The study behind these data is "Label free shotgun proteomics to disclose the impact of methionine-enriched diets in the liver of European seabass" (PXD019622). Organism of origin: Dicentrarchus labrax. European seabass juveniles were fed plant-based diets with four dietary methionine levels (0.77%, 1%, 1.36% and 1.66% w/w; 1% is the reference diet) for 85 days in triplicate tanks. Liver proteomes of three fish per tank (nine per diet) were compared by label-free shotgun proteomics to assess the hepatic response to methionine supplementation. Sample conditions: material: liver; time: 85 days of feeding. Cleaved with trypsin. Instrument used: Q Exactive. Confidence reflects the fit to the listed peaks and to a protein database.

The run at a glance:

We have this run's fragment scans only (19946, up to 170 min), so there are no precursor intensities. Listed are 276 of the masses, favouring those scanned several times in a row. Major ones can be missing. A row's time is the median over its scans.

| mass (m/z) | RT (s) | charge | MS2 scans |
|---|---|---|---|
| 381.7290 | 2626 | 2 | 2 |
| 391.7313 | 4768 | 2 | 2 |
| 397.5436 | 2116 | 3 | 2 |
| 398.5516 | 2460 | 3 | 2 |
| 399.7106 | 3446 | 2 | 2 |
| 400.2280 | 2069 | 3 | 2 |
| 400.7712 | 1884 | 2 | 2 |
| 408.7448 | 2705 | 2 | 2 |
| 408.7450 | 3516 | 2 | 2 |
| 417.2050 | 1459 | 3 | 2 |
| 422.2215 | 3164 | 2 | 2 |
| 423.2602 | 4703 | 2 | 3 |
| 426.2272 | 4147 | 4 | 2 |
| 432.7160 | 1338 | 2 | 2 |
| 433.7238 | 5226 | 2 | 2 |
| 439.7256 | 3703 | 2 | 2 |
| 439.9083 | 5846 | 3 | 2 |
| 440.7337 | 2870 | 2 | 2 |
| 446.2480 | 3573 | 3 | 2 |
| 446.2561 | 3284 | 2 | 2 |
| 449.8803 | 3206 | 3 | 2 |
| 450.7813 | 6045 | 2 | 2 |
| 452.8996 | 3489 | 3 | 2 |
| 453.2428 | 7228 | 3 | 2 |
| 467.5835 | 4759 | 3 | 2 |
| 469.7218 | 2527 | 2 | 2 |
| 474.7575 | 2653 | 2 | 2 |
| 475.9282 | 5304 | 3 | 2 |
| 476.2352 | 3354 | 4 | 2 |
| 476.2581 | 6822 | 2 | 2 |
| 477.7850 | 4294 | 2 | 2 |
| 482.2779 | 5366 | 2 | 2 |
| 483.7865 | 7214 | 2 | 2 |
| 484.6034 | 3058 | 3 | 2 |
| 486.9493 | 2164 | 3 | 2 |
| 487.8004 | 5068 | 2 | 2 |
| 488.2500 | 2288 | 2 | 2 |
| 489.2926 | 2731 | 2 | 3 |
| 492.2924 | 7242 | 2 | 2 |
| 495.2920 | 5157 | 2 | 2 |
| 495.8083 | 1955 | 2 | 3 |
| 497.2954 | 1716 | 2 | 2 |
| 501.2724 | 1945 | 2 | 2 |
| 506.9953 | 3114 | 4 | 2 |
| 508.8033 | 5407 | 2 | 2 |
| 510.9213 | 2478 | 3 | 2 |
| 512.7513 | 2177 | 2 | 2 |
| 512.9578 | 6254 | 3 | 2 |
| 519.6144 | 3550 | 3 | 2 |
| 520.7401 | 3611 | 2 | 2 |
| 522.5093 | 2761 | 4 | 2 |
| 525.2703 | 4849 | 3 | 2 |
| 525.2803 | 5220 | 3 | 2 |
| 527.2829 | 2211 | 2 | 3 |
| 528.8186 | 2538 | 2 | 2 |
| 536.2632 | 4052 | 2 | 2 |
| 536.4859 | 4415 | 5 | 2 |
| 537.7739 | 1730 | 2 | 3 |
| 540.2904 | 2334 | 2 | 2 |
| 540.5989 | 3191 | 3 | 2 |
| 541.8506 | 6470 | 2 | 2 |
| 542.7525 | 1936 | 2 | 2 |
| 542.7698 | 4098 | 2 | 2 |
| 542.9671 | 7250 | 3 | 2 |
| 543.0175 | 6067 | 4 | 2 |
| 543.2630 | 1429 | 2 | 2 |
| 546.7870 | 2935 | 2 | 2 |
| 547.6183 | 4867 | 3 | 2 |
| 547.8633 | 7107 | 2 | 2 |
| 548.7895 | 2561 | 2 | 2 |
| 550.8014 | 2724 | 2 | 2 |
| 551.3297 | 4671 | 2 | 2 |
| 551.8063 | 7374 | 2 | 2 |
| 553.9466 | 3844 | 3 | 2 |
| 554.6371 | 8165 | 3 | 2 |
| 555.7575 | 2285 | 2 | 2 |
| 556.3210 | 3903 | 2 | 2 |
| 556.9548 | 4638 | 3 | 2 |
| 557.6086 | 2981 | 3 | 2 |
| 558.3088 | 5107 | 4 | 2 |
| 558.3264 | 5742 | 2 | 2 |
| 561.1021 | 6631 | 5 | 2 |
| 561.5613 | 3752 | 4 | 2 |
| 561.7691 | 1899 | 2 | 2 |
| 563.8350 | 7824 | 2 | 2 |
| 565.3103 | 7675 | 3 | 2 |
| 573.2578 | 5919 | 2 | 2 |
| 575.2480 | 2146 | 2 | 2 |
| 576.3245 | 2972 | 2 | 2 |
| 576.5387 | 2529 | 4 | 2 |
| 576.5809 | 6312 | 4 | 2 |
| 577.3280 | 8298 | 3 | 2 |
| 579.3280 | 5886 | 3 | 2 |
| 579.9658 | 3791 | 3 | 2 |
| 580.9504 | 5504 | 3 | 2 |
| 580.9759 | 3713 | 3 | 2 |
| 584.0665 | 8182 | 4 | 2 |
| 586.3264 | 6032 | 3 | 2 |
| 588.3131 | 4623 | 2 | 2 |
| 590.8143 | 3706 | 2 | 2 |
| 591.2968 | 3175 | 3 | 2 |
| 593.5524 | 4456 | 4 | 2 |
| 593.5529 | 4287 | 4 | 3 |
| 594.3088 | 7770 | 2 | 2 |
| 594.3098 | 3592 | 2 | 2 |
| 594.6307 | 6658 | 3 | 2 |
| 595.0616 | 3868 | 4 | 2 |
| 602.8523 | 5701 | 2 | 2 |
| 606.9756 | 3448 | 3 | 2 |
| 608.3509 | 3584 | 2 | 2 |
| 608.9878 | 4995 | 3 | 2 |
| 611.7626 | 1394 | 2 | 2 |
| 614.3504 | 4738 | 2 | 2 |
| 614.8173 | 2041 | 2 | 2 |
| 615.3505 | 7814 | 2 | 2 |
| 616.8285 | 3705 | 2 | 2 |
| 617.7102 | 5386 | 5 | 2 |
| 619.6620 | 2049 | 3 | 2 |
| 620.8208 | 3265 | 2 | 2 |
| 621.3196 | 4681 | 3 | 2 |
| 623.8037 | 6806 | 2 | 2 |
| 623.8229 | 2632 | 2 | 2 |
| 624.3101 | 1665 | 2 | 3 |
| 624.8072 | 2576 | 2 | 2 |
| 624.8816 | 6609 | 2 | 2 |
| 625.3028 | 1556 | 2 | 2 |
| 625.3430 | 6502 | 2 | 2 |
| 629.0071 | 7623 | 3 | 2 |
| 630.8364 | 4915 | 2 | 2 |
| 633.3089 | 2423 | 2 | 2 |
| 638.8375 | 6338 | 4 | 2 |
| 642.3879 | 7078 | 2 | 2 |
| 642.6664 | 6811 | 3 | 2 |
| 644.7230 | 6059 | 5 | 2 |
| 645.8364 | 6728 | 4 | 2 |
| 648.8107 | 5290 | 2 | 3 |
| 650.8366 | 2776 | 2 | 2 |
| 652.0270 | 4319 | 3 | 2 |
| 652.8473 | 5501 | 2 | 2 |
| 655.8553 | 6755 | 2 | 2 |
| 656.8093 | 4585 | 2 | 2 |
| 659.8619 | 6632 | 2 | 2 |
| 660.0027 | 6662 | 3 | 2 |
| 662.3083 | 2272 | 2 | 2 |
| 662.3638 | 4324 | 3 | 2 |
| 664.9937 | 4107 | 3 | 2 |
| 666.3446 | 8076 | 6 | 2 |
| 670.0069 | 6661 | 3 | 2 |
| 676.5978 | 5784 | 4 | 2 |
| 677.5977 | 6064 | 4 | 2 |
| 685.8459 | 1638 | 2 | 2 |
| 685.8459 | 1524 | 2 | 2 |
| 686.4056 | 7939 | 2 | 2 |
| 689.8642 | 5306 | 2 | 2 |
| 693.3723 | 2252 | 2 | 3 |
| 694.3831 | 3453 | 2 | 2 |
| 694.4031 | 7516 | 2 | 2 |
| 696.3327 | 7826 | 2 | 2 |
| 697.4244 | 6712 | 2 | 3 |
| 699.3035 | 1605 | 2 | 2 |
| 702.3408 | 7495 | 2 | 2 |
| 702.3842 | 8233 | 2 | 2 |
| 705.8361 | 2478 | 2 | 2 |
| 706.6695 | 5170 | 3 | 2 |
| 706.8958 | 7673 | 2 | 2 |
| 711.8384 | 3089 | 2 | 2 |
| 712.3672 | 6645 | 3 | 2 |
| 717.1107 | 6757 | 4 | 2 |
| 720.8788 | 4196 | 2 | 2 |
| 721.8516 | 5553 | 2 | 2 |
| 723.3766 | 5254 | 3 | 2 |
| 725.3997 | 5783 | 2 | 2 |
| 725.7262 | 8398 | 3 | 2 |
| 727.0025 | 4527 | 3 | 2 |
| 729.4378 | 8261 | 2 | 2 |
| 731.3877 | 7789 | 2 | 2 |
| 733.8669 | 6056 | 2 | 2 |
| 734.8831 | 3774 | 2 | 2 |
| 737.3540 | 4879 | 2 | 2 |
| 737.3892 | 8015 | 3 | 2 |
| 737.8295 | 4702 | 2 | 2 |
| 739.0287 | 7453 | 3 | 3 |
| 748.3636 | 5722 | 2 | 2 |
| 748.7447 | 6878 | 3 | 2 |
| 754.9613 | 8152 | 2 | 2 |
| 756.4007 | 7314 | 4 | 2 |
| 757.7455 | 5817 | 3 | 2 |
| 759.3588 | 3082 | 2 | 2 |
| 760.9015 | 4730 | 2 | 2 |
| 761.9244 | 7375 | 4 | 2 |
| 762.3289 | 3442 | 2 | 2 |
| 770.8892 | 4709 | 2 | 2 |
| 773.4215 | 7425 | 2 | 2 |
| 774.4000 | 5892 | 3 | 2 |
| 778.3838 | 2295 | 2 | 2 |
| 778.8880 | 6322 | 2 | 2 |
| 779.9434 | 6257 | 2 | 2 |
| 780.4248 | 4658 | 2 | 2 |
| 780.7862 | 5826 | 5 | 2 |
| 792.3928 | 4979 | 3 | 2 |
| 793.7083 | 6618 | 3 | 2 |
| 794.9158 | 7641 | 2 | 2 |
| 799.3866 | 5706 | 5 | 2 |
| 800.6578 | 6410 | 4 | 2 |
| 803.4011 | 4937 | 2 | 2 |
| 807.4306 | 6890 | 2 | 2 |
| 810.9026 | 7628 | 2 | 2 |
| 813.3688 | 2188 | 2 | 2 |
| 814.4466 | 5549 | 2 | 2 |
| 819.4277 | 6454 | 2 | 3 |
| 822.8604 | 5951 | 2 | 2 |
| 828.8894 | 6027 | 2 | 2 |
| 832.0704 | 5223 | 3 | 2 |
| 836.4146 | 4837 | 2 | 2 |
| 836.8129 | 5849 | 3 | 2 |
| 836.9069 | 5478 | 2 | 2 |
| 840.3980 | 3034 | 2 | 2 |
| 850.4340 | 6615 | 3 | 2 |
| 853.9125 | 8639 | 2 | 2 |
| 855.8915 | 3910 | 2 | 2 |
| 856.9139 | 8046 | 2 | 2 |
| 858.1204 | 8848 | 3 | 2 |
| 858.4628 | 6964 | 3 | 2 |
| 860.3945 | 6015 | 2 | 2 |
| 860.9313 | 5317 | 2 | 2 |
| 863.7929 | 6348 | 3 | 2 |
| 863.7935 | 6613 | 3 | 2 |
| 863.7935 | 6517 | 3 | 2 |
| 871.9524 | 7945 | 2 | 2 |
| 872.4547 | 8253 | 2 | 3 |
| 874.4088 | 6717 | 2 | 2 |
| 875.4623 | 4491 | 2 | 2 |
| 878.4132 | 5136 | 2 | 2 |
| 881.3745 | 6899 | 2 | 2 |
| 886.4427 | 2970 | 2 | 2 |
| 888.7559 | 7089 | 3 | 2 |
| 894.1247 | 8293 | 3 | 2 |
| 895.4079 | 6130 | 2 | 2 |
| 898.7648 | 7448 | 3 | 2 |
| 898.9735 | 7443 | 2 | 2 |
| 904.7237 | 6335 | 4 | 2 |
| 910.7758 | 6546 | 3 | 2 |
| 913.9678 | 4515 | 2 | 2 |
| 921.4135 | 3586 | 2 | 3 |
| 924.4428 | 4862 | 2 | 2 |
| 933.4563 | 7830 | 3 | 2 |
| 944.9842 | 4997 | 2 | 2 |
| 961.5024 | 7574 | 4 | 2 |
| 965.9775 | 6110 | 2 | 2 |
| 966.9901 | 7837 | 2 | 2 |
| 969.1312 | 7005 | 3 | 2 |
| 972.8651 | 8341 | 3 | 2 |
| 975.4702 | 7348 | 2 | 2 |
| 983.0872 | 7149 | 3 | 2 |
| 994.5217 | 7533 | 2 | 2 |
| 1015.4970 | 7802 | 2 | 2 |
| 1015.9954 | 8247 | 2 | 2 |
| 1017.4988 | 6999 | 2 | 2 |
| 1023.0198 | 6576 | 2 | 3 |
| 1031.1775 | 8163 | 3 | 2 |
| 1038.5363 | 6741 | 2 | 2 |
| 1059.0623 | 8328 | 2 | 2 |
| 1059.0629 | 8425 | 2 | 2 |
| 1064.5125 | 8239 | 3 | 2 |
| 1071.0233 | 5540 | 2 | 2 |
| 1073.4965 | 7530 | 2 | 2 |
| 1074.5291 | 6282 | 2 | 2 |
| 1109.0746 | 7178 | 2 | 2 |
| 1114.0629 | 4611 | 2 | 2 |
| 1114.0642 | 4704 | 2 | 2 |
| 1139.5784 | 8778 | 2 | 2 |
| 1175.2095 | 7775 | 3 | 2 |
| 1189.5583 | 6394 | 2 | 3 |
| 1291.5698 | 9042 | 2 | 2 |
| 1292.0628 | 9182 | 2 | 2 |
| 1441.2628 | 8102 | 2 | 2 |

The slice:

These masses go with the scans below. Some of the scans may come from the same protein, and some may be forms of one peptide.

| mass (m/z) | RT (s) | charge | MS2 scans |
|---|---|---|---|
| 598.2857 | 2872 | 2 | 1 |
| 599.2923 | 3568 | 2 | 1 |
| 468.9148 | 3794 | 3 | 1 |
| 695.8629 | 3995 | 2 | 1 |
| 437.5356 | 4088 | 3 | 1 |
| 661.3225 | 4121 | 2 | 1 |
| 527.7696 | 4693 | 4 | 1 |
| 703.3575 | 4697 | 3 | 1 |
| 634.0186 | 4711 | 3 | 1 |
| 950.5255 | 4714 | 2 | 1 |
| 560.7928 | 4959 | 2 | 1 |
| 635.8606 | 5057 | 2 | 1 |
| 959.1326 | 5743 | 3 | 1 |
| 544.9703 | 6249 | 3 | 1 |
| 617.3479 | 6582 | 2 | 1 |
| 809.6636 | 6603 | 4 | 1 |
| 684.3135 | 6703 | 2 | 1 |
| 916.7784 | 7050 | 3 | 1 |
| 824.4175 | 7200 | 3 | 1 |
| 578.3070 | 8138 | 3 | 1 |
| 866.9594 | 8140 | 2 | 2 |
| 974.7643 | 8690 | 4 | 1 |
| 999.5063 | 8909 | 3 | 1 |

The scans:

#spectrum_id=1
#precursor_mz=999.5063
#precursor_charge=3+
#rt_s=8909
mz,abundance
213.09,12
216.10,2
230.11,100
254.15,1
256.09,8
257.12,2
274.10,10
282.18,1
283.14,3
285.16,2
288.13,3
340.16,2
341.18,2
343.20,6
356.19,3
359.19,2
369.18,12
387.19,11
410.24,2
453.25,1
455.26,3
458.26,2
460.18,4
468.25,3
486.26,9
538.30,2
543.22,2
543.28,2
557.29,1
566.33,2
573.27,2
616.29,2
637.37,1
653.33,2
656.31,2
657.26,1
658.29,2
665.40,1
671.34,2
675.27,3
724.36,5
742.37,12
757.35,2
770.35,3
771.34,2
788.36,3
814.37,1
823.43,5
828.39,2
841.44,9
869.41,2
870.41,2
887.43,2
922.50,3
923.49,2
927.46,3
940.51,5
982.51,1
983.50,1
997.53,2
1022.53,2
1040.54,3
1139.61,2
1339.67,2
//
Best candidate: no reliable match

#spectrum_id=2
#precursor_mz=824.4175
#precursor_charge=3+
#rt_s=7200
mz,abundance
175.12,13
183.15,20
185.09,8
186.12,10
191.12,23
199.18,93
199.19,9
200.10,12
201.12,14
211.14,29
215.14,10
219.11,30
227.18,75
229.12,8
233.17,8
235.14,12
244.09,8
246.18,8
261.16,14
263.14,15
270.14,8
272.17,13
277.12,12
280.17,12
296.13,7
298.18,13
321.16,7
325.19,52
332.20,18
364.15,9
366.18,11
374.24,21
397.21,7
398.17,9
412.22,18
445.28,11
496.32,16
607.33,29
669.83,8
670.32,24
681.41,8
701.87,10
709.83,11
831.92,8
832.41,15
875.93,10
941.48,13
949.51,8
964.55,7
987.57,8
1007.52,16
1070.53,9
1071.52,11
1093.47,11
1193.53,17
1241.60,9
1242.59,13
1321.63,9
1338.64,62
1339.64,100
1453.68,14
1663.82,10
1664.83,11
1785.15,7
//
Best candidate: IIFAFESPLNPGN[Deamidated]EEMGQHLVK (85%); else IIFAFESPLN[Deamidated]PGNEEMGQHLVK (10%)
The doubt is over which residue is modified.
From: 4-hydroxyphenylpyruvate dioxygenase (hpda, A0A8C4GVK9)
Annotated peaks (top candidate): y(2) at 246.18, y(4) at 496.32, y(6) at 681.41, y(8) at 941.48, y(9) at 1070.53, y(11) at 1242.59, y(12) at 1339.64, y(12)²⁺ at 670.32, y(13) at 1453.68, y(15) at 1663.82, y(15)²⁺ at 832.41, y(16)²⁺ at 875.93, b(2) at 227.18, b(3) at 374.24, b(4) at 445.28, y(12)-H2O at 1321.63, a(2) at 199.18, int. SPL-H2O at 280.17, int. SPL at 298.18, int. PLN at 325.19, int. IFA at 332.20, int. FES at 364.15, int. FAF at 366.18, int. SPLN at 412.22, y(15) M+1 at 1664.83

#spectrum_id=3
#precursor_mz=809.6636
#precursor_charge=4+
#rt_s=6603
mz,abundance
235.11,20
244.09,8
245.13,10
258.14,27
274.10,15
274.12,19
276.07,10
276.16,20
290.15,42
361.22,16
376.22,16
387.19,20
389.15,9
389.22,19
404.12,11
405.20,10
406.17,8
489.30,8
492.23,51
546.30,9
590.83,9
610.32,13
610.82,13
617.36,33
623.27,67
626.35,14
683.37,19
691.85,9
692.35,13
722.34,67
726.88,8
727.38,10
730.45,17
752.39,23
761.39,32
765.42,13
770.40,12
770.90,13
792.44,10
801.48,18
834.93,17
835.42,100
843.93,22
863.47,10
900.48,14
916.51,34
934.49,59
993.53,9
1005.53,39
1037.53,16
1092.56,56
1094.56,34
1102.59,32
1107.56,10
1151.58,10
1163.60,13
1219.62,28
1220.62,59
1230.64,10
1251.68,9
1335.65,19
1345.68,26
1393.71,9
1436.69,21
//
Best candidate: AAFVKPHGTVTAANSSFLTDGASAVLVMSEEK (99%)
From: Trifunctional enzyme subunit beta, mitochondrial (hadhb, A0A8C4DLP6)
Annotated peaks: y(2) at 276.16, y(3) at 405.20, y(4) at 492.23, y(5) at 623.27, y(6) at 722.34, y(7) at 835.42, y(8) at 934.49, y(9) at 1005.53, y(10) at 1092.56, y(11) at 1163.60, y(12) at 1220.62, y(12)²⁺ at 610.82, y(13) at 1335.65, y(14) at 1436.69, b(3) at 290.15, b(4) at 389.22, b(7)²⁺ at 376.22, b(12)²⁺ at 590.83, b(13) at 1251.68, b(13)²⁺ at 626.35, b(14)²⁺ at 683.37, b(15)²⁺ at 726.88, b(16)²⁺ at 770.40, b(17)²⁺ at 843.93, b(18)²⁺ at 900.48, b(24)²⁺ at 1151.58, y(2)-H2O at 258.14, y(3)-H2O at 387.19, b(11)-H2O²⁺ at 546.30, b(16)-H2O²⁺ at 761.39, b(17)-H2O²⁺ at 834.93, b(23)-NH3²⁺ at 1107.56, a(4) at 361.22, int. SF at 235.11, int. DGA at 244.09, int. TDG at 274.10, b(15)²⁺ M+1 at 727.38, b(16)²⁺ M+1 at 770.90

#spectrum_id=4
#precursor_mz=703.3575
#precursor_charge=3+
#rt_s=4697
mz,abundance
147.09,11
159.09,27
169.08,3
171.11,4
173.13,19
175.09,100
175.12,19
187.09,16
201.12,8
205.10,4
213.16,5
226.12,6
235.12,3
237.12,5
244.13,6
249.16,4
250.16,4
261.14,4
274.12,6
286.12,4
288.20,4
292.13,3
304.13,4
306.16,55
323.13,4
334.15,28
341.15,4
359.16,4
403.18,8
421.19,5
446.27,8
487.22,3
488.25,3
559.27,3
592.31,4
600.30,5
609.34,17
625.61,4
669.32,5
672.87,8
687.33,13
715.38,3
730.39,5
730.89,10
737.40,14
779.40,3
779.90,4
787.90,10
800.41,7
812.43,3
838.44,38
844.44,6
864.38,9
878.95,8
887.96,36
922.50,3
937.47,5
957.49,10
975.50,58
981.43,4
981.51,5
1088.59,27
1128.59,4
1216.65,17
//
Best candidate: FWSIDDKQIHTQYSALR (99%)
From: 4-hydroxyphenylpyruvate dioxygenase (hpda, A0A8C4GVK9)
Annotated peaks: y(1) at 175.12, y(2) at 288.20, y(4) at 446.27, y(5) at 609.34, y(6) at 737.40, y(7) at 838.44, y(8) at 975.50, y(8)²⁺ at 488.25, y(9) at 1088.59, y(10) at 1216.65, y(11)²⁺ at 672.87, y(12)²⁺ at 730.39, y(13)²⁺ at 787.90, y(14)²⁺ at 844.44, y(15)²⁺ at 887.96, b(2) at 334.15, b(3) at 421.19, y(5)-NH3 at 592.31, y(8)-H2O at 957.49, y(15)-H2O²⁺ at 878.95, b(3)-H2O at 403.18, a(2) at 306.16, int. SI-CO at 173.13, int. SI at 201.12, int. DK at 244.13, int. WS at 274.12, int. QY at 292.13, int. DDK at 359.16, int. DDKQ at 487.22, imm W at 159.09

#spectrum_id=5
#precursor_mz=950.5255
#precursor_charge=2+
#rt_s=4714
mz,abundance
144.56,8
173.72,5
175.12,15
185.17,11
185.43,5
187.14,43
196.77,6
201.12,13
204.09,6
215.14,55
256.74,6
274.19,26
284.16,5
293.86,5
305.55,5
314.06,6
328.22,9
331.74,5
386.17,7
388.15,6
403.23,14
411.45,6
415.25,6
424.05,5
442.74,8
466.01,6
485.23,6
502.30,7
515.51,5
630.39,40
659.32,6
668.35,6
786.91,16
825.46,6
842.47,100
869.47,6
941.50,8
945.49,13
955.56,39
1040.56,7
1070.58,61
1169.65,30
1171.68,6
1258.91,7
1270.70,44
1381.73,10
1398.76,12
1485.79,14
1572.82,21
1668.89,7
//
Best candidate: TILSSQTVDIPDKVEVR (99%)
From: Large ribosomal subunit protein uL6 (rpl9, A0A8C4IW25)
Annotated peaks: y(1) at 175.12, y(2) at 274.19, y(3) at 403.23, y(4) at 502.30, y(5) at 630.39, y(7) at 842.47, y(8) at 955.56, y(9) at 1070.58, y(10) at 1169.65, y(11) at 1270.70, y(13) at 1485.79, y(14) at 1572.82, y(14)²⁺ at 786.91, b(2) at 215.14, b(3) at 328.22, b(4) at 415.25, b(9) at 945.49, y(15)-NH3 at 1668.89, b(10)-H2O at 1040.56, b(13)-NH3 at 1381.73, a(2) at 187.14, int. LS at 201.12

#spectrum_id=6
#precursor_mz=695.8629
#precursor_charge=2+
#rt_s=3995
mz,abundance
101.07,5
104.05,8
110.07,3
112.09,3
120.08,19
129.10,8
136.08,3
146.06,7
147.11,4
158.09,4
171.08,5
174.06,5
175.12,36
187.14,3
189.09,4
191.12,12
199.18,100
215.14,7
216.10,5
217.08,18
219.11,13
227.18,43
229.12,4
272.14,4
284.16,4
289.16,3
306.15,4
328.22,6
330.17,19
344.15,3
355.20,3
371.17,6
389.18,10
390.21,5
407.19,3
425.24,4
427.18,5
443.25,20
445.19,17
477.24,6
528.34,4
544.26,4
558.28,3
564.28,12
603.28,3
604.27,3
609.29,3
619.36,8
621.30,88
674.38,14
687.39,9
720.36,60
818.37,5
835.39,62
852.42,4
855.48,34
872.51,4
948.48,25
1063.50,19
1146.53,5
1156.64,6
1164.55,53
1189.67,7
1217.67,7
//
Best candidate: LITDLDVGSSTNR (99%)
From: Collagen type VI alpha 6 chain (LOC127362986, A0A8P4G331)
Annotated peaks: y(1) at 175.12, y(2) at 289.16, y(3) at 390.21, y(4) at 477.24, y(5) at 564.28, y(6) at 621.30, y(7) at 720.36, y(8) at 835.39, y(9) at 948.48, y(10) at 1063.50, y(11) at 1164.55, b(2) at 227.18, b(3) at 328.22, b(4) at 443.25, y(1)-NH3 at 158.09, y(2)-NH3 at 272.14, y(6)-H2O at 603.28, y(6)-NH3 at 604.27, y(8)-NH3 at 818.37, y(11)-H2O at 1146.53, b(4)-H2O at 425.24, a(2) at 199.18, int. ST-H2O at 171.08, int. IT-CO at 187.14, int. ST at 189.09, int. IT at 215.14, int. TN at 216.10, int. TD at 217.08, int. DL at 229.12, int. ITD at 330.17, int. DLD at 344.15, int. TDLD at 445.19, imm R-NH3 at 112.09

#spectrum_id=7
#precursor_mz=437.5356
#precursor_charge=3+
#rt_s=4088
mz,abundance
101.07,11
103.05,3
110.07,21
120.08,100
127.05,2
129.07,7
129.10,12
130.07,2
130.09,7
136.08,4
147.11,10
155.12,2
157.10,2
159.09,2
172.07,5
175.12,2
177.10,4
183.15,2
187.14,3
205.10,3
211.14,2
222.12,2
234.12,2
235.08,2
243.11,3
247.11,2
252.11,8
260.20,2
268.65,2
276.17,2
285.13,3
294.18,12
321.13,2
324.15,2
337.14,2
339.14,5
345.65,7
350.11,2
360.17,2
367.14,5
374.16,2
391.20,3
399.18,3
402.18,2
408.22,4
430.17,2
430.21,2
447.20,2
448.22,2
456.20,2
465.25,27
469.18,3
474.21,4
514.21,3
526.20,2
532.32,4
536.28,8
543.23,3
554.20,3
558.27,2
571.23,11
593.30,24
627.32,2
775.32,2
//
Best candidate: NN[Deamidated]HFGFGAGNFK (50%); else N[Deamidated]NHFGFGAGNFK (45%)
The doubt is over which residue is modified.
From: 4-hydroxyphenylpyruvate dioxygenase (hpda, A0A8C4GVK9)
Annotated peaks (top candidate): y(1) at 147.11, y(2) at 294.18, y(3) at 408.22, y(4) at 465.25, y(5) at 536.28, y(5)²⁺ at 268.65, y(6) at 593.30, b(3) at 367.14, b(4) at 514.21, b(5) at 571.23, b(7) at 775.32, y(1)-H2O at 129.10, y(1)-NH3 at 130.09, y(2)-H2O at 276.17, y(3)-NH3 at 391.20, y(4)-NH3 at 448.22, b(3)-NH3 at 350.11, b(5)-NH3 at 554.20, a(3) at 339.14, a(5) at 543.23, int. GA-CO at 101.07, int. GA at 129.07, int. GN at 172.07, int. FG-CO at 177.10, int. FG at 205.10, int. AGN at 243.11, int. HF at 285.13, imm H at 110.07, imm F at 120.08

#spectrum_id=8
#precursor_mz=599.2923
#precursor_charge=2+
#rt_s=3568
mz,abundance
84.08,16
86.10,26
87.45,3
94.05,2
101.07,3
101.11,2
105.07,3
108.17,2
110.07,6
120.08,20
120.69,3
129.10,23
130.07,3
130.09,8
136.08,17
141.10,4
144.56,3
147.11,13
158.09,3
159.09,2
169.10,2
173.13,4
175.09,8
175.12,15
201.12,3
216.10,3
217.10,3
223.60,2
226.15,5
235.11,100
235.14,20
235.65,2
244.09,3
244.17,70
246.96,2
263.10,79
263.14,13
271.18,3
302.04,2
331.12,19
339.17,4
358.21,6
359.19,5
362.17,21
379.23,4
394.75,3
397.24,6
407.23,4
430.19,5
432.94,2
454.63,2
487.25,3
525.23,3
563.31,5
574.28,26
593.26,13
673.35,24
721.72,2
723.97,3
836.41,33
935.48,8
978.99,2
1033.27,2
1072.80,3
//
Best candidate: DFVYVSQDPK (99%)
From: Trifunctional enzyme subunit beta, mitochondrial (hadhb, A0A8C4DLP6)
Annotated peaks: y(1) at 147.11, y(2) at 244.17, y(3) at 359.19, y(4) at 487.25, y(5) at 574.28, y(6) at 673.35, y(7) at 836.41, y(8) at 935.48, b(2) at 263.10, b(3) at 362.17, b(4) at 525.23, y(1)-H2O at 129.10, y(1)-NH3 at 130.09, y(2)-H2O at 226.15, a(2) at 235.11, int. SQ at 216.10, int. VY-CO at 235.14, int. QD at 244.09, int. VY at 263.14, int. SQD at 331.12, int. VSQD at 430.19, imm K-NH3 at 84.08, imm Q at 101.07, imm K at 101.11, imm F at 120.08, imm Y at 136.08

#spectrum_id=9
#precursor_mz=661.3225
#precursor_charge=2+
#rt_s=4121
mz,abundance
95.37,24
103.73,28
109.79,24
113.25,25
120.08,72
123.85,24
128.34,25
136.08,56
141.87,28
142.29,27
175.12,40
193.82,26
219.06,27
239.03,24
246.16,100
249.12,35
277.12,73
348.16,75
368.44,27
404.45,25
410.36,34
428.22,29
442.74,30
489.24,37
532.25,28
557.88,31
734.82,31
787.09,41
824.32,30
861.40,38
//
Best candidate: FEAIEKDQDAR (99%)
From: 4-hydroxyphenylpyruvate dioxygenase (hpda, A0A8C4GVK9)
Annotated peaks: y(1) at 175.12, y(2) at 246.16, y(4) at 489.24, y(7) at 861.40, b(2) at 277.12, b(3) at 348.16, a(2) at 249.12, imm F at 120.08

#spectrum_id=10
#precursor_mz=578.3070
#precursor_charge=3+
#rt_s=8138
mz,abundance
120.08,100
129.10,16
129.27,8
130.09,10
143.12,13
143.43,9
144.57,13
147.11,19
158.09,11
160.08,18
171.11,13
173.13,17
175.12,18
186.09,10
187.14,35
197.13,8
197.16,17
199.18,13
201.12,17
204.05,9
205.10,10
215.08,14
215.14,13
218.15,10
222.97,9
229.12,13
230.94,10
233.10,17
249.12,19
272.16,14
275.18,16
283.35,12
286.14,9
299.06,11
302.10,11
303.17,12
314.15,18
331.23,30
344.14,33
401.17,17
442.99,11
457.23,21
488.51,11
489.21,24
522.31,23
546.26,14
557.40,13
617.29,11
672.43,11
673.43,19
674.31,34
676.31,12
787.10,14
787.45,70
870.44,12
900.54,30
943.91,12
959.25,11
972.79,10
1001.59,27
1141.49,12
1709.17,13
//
Best candidate: MTVADDVTLDDLILAK (99%)
From: 26S proteasome regulatory subunit 4 (PSMC1, A0A8P4GJ19)
Annotated peaks: y(1) at 147.11, y(2) at 218.15, y(3) at 331.23, y(5) at 557.40, y(6) at 672.43, y(7) at 787.45, y(8) at 900.54, y(9) at 1001.59, b(2) at 233.10, y(1)-H2O at 129.10, y(1)-NH3 at 130.09, y(2)-NH3 at 201.12, b(2)-H2O at 215.08, b(3)-H2O at 314.15, a(2) at 205.10, int. TVA at 272.16, int. VAD at 286.14, int. ADD at 302.10, int. LDD at 344.14, int. VADD at 401.17, int. LDDL at 457.23

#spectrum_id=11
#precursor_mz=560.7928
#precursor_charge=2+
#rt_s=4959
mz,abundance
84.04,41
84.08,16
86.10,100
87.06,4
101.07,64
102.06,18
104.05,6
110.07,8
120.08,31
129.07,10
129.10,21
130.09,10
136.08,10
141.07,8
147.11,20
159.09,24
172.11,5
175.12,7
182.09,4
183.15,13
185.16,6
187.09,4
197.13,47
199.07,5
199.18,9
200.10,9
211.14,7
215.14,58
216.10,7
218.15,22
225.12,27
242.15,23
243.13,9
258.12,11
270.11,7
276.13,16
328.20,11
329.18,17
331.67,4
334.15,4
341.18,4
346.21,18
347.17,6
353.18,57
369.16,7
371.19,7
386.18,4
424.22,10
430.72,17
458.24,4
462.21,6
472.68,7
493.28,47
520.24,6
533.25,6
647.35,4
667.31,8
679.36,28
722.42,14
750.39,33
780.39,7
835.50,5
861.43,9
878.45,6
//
Best candidate: ELQAWFQAK (99%)
From: Keratin 15 (krt15, A0A8C4IKQ3) (or a close relative)
Annotated peaks: y(1) at 147.11, y(2) at 218.15, y(3) at 346.21, y(4) at 493.28, y(5) at 679.36, y(6) at 750.39, y(7) at 878.45, b(2) at 243.13, b(3) at 371.19, y(1)-H2O at 129.10, y(1)-NH3 at 130.09, y(3)-H2O at 328.20, y(3)-NH3 at 329.18, y(5)-NH3²⁺ at 331.67, y(7)-NH3 at 861.43, b(2)-H2O at 225.12, b(3)-H2O at 353.18, b(4)-H2O at 424.22, a(1) at 102.06, a(2) at 215.14, int. QA-CO at 172.11, int. QA at 200.10, int. LQ at 242.15, int. AW at 258.12, int. FQ at 276.13, int. WF at 334.15, int. FQA at 347.17, int. QAW at 386.18, int. WFQ at 462.21, int. QAWF at 533.25, imm E-H2O at 84.04, imm K-NH3 at 84.08, imm L/I at 86.10, imm Q at 101.07, imm F at 120.08, imm W at 159.09

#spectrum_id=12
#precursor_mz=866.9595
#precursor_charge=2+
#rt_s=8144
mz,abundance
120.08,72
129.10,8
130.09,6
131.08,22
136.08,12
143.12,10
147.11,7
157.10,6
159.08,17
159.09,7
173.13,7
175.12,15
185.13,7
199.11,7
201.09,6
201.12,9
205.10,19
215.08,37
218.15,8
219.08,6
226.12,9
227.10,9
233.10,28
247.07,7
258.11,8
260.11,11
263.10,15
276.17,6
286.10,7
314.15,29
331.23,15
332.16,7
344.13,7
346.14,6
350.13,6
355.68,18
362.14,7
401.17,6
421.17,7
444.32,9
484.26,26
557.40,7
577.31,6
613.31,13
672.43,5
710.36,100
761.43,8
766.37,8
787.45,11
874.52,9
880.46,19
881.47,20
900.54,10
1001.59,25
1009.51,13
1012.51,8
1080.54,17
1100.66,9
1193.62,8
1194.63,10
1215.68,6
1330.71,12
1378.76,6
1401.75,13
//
The same neutral mass as scan 10, at another charge and at about the same time. The peaks in common include scan 10's y(1), y(2), y(3), y(5), y(6), y(7), y(8) and y(9).
Best candidate: MTVADDVTLDDLILAK (99%)
From: 26S proteasome regulatory subunit 4 (PSMC1, A0A8P4GJ19)
Annotated peaks: y(1) at 147.11, y(2) at 218.15, y(3) at 331.23, y(4) at 444.32, y(5) at 557.40, y(6) at 672.43, y(7) at 787.45, y(8) at 900.54, y(9) at 1001.59, y(10) at 1100.66, y(11) at 1215.68, y(12) at 1330.71, y(13) at 1401.75, b(2) at 233.10, b(3) at 332.16, y(1)-H2O at 129.10, y(1)-NH3 at 130.09, y(2)-NH3 at 201.12, b(2)-H2O at 215.08, b(3)-H2O at 314.15, a(2) at 205.10, int. VADD at 401.17
Looks chimeric with: SAFDSTMETMQYPQIHTIAIIAEGIPEAHTR, charge 4, m/z 865.42; its peaks: b(2) at 159.08, y(1) at 175.12, y(2) at 276.17, b(4) at 421.17, y(4) at 484.26, y(5) at 613.31, y(6) at 710.36, y(8) at 880.46, y(9) at 1009.51, y(10) at 1080.54, y(11) at 1193.62

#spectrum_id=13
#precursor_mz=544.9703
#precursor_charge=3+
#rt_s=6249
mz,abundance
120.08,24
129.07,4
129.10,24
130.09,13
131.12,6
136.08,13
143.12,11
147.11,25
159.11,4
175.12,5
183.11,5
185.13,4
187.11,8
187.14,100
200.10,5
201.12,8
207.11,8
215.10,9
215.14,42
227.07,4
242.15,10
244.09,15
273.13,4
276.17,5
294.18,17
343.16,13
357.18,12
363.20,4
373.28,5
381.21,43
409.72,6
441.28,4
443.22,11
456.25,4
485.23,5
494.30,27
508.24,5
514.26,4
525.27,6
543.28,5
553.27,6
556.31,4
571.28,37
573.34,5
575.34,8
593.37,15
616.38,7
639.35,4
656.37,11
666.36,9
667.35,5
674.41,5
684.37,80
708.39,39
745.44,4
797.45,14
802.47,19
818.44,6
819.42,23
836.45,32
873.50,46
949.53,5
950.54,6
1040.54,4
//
Best candidate: KAQDAGLLQDVISFK (99%)
From: Trifunctional enzyme subunit beta, mitochondrial (hadhb, A0A8C4DLP6)
Annotated peaks: y(1) at 147.11, y(2) at 294.18, y(3) at 381.21, y(4) at 494.30, y(5) at 593.37, y(6) at 708.39, y(7) at 836.45, y(8) at 949.53, b(4) at 443.22, b(5) at 514.26, b(6) at 571.28, b(7) at 684.37, b(8) at 797.45, b(10) at 1040.54, y(1)-H2O at 129.10, y(1)-NH3 at 130.09, y(2)-H2O at 276.17, y(3)-H2O at 363.20, y(7)-H2O at 818.44, y(7)-NH3 at 819.42, y(7)-H2O²⁺ at 409.72, b(2)-NH3 at 183.11, b(6)-H2O at 553.27, b(7)-H2O at 666.36, b(7)-NH3 at 667.35, a(7) at 656.37, int. AG at 129.07, int. DV-CO at 187.11, int. AQ at 200.10, int. IS at 201.12, int. DV at 215.10, int. LQ at 242.15, int. QD at 244.09, int. QDV at 343.16, int. LQD at 357.18, int. LQDV at 456.25, imm F at 120.08, y(8) M+1 at 950.54

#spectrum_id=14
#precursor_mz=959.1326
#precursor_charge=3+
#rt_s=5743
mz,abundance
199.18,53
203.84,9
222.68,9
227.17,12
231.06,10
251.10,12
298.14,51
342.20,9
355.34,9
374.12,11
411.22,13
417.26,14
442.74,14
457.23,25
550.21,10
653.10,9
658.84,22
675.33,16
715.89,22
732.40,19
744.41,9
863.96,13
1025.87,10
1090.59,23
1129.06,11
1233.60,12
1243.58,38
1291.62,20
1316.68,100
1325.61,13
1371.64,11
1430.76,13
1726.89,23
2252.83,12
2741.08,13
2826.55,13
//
Best candidate: LIDDYGVDEEPAELPEGTSLTVDNKR (90%)
From: Purine-rich element binding protein Ab (purab, A0A8C4GIP5)
Annotated peaks: y(3) at 417.26, y(6) at 732.40, y(10) at 1090.59, y(12) at 1316.68, y(12)²⁺ at 658.84, y(16) at 1726.89, y(16)²⁺ at 863.96, b(2) at 227.17, b(3) at 342.20, b(4) at 457.23, a(2) at 199.18, int. DD at 231.06, int. EPA at 298.14, int. DEE at 374.12, int. PAEL at 411.22

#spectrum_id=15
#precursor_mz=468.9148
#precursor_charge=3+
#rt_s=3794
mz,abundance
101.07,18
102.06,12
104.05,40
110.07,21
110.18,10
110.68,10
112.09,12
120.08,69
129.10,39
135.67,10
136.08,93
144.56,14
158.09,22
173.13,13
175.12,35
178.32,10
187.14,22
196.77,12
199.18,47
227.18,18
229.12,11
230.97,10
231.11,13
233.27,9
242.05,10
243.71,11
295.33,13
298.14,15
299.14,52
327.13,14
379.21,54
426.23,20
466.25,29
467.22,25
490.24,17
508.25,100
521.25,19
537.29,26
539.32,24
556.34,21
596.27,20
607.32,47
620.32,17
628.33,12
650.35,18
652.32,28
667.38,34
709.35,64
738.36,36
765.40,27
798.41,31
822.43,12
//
Best candidate: KPAELQMVEFGR (99%)
From: Collagen type VI alpha 6 chain (LOC127362986, A0A8P4G331)
Annotated peaks: y(1) at 175.12, y(3) at 379.21, y(4) at 508.25, y(5) at 607.32, y(6) at 738.36, b(4) at 426.23, b(5) at 539.32, b(6) at 667.38, b(7) at 798.41, y(1)-NH3 at 158.09, y(4)-H2O at 490.24, b(6)-NH3 at 650.35, int. VE at 229.12, int. MV at 231.11, int. PAE at 298.14, imm Q at 101.07, imm E at 102.06, imm M at 104.05, imm R-NH3 at 112.09, imm F at 120.08

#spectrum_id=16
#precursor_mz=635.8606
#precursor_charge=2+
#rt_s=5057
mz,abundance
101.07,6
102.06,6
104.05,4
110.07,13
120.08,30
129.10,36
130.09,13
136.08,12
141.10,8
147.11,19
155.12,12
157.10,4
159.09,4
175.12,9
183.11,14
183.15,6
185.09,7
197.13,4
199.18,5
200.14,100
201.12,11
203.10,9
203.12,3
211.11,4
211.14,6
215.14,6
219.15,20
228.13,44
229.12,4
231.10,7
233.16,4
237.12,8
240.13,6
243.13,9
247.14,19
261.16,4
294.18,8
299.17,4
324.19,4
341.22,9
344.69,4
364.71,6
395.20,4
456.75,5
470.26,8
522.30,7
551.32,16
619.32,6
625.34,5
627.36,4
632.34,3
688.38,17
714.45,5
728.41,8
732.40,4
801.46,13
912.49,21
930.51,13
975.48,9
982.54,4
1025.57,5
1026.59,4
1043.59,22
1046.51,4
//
Best candidate: NILEIHGSLFK (99%)
From: NAD-dependent protein deacylase sirtuin-5, mitochondrial (sirt5, A0A8C4GUS0)
Annotated peaks: y(1) at 147.11, y(2) at 294.18, y(5) at 551.32, y(6) at 688.38, y(6)²⁺ at 344.69, y(7) at 801.46, y(8) at 930.51, y(9) at 1043.59, y(9)²⁺ at 522.30, b(2) at 228.13, b(3) at 341.22, b(4) at 470.26, y(1)-H2O at 129.10, y(1)-NH3 at 130.09, y(8)-H2O at 912.49, y(8)-H2O²⁺ at 456.75, y(9)-H2O at 1025.57, b(2)-NH3 at 211.11, b(3)-NH3 at 324.19, a(2) at 200.14, int. SL-H2O at 183.11, int. SL at 201.12, int. LE-CO at 215.14, int. LE at 243.13, int. IHGS at 395.20, imm E at 102.06, imm H at 110.07, imm F at 120.08

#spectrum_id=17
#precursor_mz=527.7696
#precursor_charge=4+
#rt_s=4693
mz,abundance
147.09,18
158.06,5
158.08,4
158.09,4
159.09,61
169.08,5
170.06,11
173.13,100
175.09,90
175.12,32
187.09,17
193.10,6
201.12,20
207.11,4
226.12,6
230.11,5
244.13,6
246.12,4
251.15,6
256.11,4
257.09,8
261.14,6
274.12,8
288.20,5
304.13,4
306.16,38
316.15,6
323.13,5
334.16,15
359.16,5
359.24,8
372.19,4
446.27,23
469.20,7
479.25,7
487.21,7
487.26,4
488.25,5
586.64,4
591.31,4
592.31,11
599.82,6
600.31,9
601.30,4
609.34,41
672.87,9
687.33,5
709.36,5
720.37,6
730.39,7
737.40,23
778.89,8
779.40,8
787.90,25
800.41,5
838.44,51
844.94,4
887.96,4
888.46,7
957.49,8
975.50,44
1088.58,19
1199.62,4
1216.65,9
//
The same neutral mass as scan 4, at another charge and at about the same time. The peaks in common include scan 4's y(8), y(8)²⁺, y(9), y(10), y(11)²⁺, y(12)²⁺, y(13)²⁺ and y(15)²⁺.
Best candidate: FWSIDDKQIHTQYSALR (99%)
From: 4-hydroxyphenylpyruvate dioxygenase (hpda, A0A8C4GVK9)
Annotated peaks: y(1) at 175.12, y(2) at 288.20, y(3) at 359.24, y(4) at 446.27, y(5) at 609.34, y(6) at 737.40, y(7) at 838.44, y(8) at 975.50, y(8)²⁺ at 488.25, y(9) at 1088.58, y(10) at 1216.65, y(11)²⁺ at 672.87, y(12)²⁺ at 730.39, y(12)³⁺ at 487.26, y(13)²⁺ at 787.90, y(15)²⁺ at 887.96, y(15)³⁺ at 592.31, b(2) at 334.16, y(1)-NH3 at 158.09, y(6)-NH3 at 720.37, y(8)-H2O at 957.49, y(8)-H2O²⁺ at 479.25, y(10)-NH3 at 1199.62, y(10)-H2O²⁺ at 599.82, y(10)-NH3²⁺ at 600.31, y(13)-H2O²⁺ at 778.89, a(2) at 306.16, int. SI-CO at 173.13, int. SI at 201.12, int. TQ at 230.11, int. DK at 244.13, int. WS-CO at 246.12, int. IH at 251.15, int. WS-H2O at 256.11, int. WS at 274.12, int. SID at 316.15, int. DDK at 359.16, int. DKQ at 372.19, int. DDKQ at 487.21, imm W at 159.09, y(13)-H2O²⁺ M+1 at 779.40, y(15)²⁺ M+1 at 888.46

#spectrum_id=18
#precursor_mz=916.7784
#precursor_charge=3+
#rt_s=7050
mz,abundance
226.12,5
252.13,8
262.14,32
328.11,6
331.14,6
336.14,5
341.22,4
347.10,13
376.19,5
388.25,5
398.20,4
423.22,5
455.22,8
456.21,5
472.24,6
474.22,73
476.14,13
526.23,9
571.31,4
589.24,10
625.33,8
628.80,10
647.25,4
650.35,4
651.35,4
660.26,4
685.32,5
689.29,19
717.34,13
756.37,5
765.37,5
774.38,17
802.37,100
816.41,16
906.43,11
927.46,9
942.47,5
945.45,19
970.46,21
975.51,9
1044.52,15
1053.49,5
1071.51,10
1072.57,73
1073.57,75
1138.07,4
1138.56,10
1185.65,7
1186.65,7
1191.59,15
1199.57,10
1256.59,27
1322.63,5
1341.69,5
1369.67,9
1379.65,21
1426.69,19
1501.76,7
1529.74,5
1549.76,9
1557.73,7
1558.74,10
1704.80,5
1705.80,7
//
Best candidate: [Gln->pyro-Glu]-QREEYLPATQGLGMFVEVKDPDDK (99%)
From: GOLD domain-containing protein (LOC127374617, A0A8P4KFT0)
Annotated peaks: y(2) at 262.14, y(4) at 474.22, y(5) at 589.24, y(6) at 717.34, y(7) at 816.41, y(8) at 945.45, y(9) at 1044.52, y(10) at 1191.59, y(11) at 1322.63, y(12) at 1379.65, y(14) at 1549.76, b(4) at 526.23, b(5) at 689.29, b(6) at 802.37, b(8) at 970.46, b(9) at 1071.51, b(10) at 1199.57, b(11) at 1256.59, b(11)²⁺ at 628.80, b(12) at 1369.67, b(13) at 1426.69, b(14) at 1557.73, b(15) at 1704.80, b(20)²⁺ at 1138.07, y(4)-H2O at 456.21, b(9)-H2O at 1053.49, a(6) at 774.38, a(8) at 942.47, a(14) at 1529.74, int. DPD at 328.11, int. GMF at 336.14, int. FVE at 376.19, int. PATQ at 398.20, int. PATQG at 455.22, int. EVKD at 472.24, b(20)²⁺ M+1 at 1138.56, b(14) M+1 at 1558.74, b(15) M+1 at 1705.80

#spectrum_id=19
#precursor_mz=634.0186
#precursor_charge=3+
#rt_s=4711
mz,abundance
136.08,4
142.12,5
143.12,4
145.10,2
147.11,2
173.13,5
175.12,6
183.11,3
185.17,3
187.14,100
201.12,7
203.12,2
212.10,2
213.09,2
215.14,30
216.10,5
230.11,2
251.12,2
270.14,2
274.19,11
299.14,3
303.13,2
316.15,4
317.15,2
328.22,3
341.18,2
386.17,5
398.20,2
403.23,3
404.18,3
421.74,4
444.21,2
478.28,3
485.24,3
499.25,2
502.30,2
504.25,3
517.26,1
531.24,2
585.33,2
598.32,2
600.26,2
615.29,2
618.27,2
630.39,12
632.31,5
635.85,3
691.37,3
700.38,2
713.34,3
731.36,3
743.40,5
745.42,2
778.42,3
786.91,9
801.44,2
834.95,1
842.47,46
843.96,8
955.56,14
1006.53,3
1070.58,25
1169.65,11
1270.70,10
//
Same neutral mass as scan 5, in a different charge state and at about the same time. Shared peaks include that scan's y(4), y(5), y(7), y(8), y(9), y(10), y(11) and y(14)²⁺.
Best candidate: TILSSQTVDIPDKVEVR (99%)
From: Large ribosomal subunit protein uL6 (rpl9, A0A8C4IW25)
Annotated peaks: y(1) at 175.12, y(2) at 274.19, y(3) at 403.23, y(4) at 502.30, y(5) at 630.39, y(6) at 745.42, y(7) at 842.47, y(7)²⁺ at 421.74, y(8) at 955.56, y(8)²⁺ at 478.28, y(9) at 1070.58, y(10) at 1169.65, y(10)²⁺ at 585.33, y(11) at 1270.70, y(11)²⁺ at 635.85, y(13)²⁺ at 743.40, y(14)²⁺ at 786.91, b(2) at 215.14, b(3) at 328.22, y(15)-NH3²⁺ at 834.95, b(13)-NH3²⁺ at 691.37, a(2) at 187.14, int. LS-CO at 173.13, int. LS-H2O at 183.11, int. LS at 201.12, int. QT-H2O at 212.10, int. PD at 213.09, int. SQ at 216.10, int. QT at 230.11, int. SQT-H2O at 299.14, int. SSQ at 303.13, int. TVD at 316.15, int. SQT at 317.15, int. PDK at 341.18, int. SSQT at 404.18, int. QTVD at 444.21

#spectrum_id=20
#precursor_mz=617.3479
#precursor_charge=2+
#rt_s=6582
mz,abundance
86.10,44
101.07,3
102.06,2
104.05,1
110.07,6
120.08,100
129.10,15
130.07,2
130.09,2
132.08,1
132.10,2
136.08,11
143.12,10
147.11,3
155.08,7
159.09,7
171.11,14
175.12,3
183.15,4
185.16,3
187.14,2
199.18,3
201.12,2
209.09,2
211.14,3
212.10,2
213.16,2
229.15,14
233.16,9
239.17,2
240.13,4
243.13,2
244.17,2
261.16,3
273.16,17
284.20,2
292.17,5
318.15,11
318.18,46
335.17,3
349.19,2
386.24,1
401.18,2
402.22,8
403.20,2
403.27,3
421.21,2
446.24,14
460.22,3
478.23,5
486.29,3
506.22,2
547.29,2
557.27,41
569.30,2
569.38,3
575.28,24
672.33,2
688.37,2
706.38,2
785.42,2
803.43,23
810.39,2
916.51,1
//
Best candidate: not identified

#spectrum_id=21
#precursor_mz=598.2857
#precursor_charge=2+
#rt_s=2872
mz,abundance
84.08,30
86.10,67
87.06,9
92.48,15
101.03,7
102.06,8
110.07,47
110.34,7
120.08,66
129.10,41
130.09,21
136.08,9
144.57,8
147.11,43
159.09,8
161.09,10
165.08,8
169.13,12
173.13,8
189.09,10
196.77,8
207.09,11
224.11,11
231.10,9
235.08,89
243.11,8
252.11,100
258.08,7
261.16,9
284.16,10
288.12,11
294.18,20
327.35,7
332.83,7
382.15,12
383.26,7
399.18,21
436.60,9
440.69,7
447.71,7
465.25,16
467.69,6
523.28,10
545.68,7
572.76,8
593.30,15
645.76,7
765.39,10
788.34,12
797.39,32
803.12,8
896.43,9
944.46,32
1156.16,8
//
Best candidate: NHFGFGAGNFK (99%)
From: 4-hydroxyphenylpyruvate dioxygenase (hpda, A0A8C4GVK9)
Annotated peaks: y(1) at 147.11, y(2) at 294.18, y(4) at 465.25, y(6) at 593.30, y(8) at 797.39, y(9) at 944.46, b(2) at 252.11, b(3) at 399.18, b(8) at 788.34, y(1)-H2O at 129.10, y(1)-NH3 at 130.09, b(2)-NH3 at 235.08, b(3)-NH3 at 382.15, a(1) at 87.06, a(2) at 224.11, int. AGN at 243.11, imm K-NH3 at 84.08, imm H at 110.07, imm F at 120.08

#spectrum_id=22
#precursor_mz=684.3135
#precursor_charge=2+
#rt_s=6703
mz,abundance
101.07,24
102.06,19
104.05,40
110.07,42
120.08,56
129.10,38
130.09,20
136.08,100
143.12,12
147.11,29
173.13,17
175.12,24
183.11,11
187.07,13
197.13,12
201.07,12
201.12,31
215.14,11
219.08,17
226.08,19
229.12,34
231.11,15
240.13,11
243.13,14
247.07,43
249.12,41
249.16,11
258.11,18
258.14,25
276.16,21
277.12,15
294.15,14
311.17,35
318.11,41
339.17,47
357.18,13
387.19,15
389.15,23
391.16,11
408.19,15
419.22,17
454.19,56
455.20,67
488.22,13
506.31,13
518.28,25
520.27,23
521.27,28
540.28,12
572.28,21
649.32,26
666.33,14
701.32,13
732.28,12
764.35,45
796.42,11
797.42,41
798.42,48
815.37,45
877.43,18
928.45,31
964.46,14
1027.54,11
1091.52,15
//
Best candidate: EFYLNEYFSR (90%)
From: Collagen type VI alpha 6 chain (LOC127362986, A0A8P4G331)
Annotated peaks: y(1) at 175.12, y(4) at 572.28, y(5) at 701.32, y(6) at 815.37, y(6)²⁺ at 408.19, y(7) at 928.45, y(8) at 1091.52, b(2) at 277.12, a(1) at 102.06, a(2) at 249.12, int. LNE-H2O at 339.17, int. LNE at 357.18, imm F at 120.08, imm Y at 136.08

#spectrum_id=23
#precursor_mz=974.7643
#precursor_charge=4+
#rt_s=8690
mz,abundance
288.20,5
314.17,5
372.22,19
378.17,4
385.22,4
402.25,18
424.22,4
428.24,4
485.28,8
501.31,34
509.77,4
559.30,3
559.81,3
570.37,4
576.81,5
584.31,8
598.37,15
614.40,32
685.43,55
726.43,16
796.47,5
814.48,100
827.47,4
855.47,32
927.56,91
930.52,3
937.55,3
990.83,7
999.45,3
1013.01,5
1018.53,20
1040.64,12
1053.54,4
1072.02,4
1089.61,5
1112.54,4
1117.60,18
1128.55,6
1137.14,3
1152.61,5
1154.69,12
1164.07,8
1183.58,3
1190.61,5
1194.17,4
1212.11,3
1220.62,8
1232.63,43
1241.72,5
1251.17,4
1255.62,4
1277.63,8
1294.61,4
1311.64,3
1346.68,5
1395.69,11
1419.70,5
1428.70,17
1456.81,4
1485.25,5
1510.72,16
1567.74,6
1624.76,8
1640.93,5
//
Best candidate: RISQIQEYVDYN[Deamidated]GGPGVQHIALNTSNIIEAIVNLR (98%)
From: 4-hydroxyphenylpyruvate dioxygenase (hpda, A0A8C4GVK9)
Annotated peaks: y(2) at 288.20, y(3) at 402.25, y(4) at 501.31, y(5) at 614.40, y(6) at 685.43, y(7) at 814.48, y(8) at 927.56, y(9) at 1040.64, y(10) at 1154.69, y(11) at 1241.72, y(13) at 1456.81, y(15) at 1640.93, y(24)²⁺ at 1251.17, b(4) at 485.28, b(5) at 598.37, b(6) at 726.43, b(7) at 855.47, b(7)²⁺ at 428.24, b(8) at 1018.53, b(8)²⁺ at 509.77, b(9) at 1117.60, b(9)²⁺ at 559.30, b(10) at 1232.63, b(11) at 1395.69, b(12) at 1510.72, b(13) at 1567.74, b(14) at 1624.76, b(19)²⁺ at 1072.02, b(20)²⁺ at 1128.55, b(21)²⁺ at 1164.07, b(22)²⁺ at 1220.62, b(23)²⁺ at 1277.63, b(26)²⁺ at 1428.70, b(27)²⁺ at 1485.25, y(3)-NH3 at 385.22, y(7)-H2O at 796.47, b(22)-NH3²⁺ at 1212.11, b(26)-H2O²⁺ at 1419.70, a(5) at 570.37, a(7) at 827.47, a(9) at 1089.61, int. IEA at 314.17, int. YVD at 378.17, b(9)²⁺ M+1 at 559.81

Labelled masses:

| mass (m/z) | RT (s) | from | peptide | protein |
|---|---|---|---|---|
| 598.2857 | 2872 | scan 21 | NHFGFGAGNFK | hpda |
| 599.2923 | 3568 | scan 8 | DFVYVSQDPK | hadhb |
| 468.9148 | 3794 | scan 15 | KPAELQMVEFGR | Collagen type VI alpha 6 chain (A0A8P4G331) |
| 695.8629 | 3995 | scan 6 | LITDLDVGSSTNR | Collagen type VI alpha 6 chain (A0A8P4G331) |
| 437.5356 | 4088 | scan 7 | NN[Deamidated]HFGFGAGNFK (site uncertain) | hpda |
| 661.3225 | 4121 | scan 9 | FEAIEKDQDAR | hpda |
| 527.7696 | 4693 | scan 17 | FWSIDDKQIHTQYSALR | hpda |
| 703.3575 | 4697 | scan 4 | FWSIDDKQIHTQYSALR | hpda |
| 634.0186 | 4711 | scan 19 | TILSSQTVDIPDKVEVR | rpl9 |
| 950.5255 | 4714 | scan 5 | TILSSQTVDIPDKVEVR | rpl9 |
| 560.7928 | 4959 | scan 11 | ELQAWFQAK | krt15 (or a close relative) |
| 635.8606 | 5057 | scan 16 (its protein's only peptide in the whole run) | NILEIHGSLFK | sirt5 (rests on one peptide) |
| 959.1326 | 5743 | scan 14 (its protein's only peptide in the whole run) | LIDDYGVDEEPAELPEGTSLTVDNKR | purab (rests on one peptide) |
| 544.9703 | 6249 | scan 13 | KAQDAGLLQDVISFK | hadhb |
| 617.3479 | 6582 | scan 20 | unknown | - |
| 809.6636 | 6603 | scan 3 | AAFVKPHGTVTAANSSFLTDGASAVLVMSEEK | hadhb |
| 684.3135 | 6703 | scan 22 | EFYLNEYFSR | Collagen type VI alpha 6 chain (A0A8P4G331) |
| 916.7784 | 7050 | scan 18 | [Gln->pyro-Glu]-QREEYLPATQGLGMFVEVKDPDDK | GOLD domain-containing protein (A0A8P4KFT0) |
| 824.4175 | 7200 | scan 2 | IIFAFESPLNPGN[Deamidated]EEMGQHLVK (site uncertain) | hpda |
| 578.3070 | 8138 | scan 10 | MTVADDVTLDDLILAK | PSMC1 |
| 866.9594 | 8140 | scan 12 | MTVADDVTLDDLILAK | PSMC1 |
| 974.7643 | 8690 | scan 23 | RISQIQEYVDYN[Deamidated]GGPGVQHIALNTSNIIEAIVNLR | hpda |
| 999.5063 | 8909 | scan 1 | unknown | - |

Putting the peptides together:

- Scans 2, 4, 7, 9, 17, 21 and 23: 6 peptides of 4-hydroxyphenylpyruvate dioxygenase (hpda, A0A8C4GVK9). These scans cover residues 67-88, 210-226, 249-283, 355-366 and 369-379 of its 398 residues.
- Scans 3, 8 and 13: 3 peptides of Trifunctional enzyme subunit beta, mitochondrial (hadhb, A0A8C4DLP6). These scans cover residues 257-271, 297-328 and 342-351 of its 477 residues.
- Scans 6, 15 and 22: 3 peptides of Collagen type VI alpha 6 chain (LOC127362986, A0A8P4G331). These scans cover residues 251-263, 1234-1243 and 1528-1539 of its 2481 residues.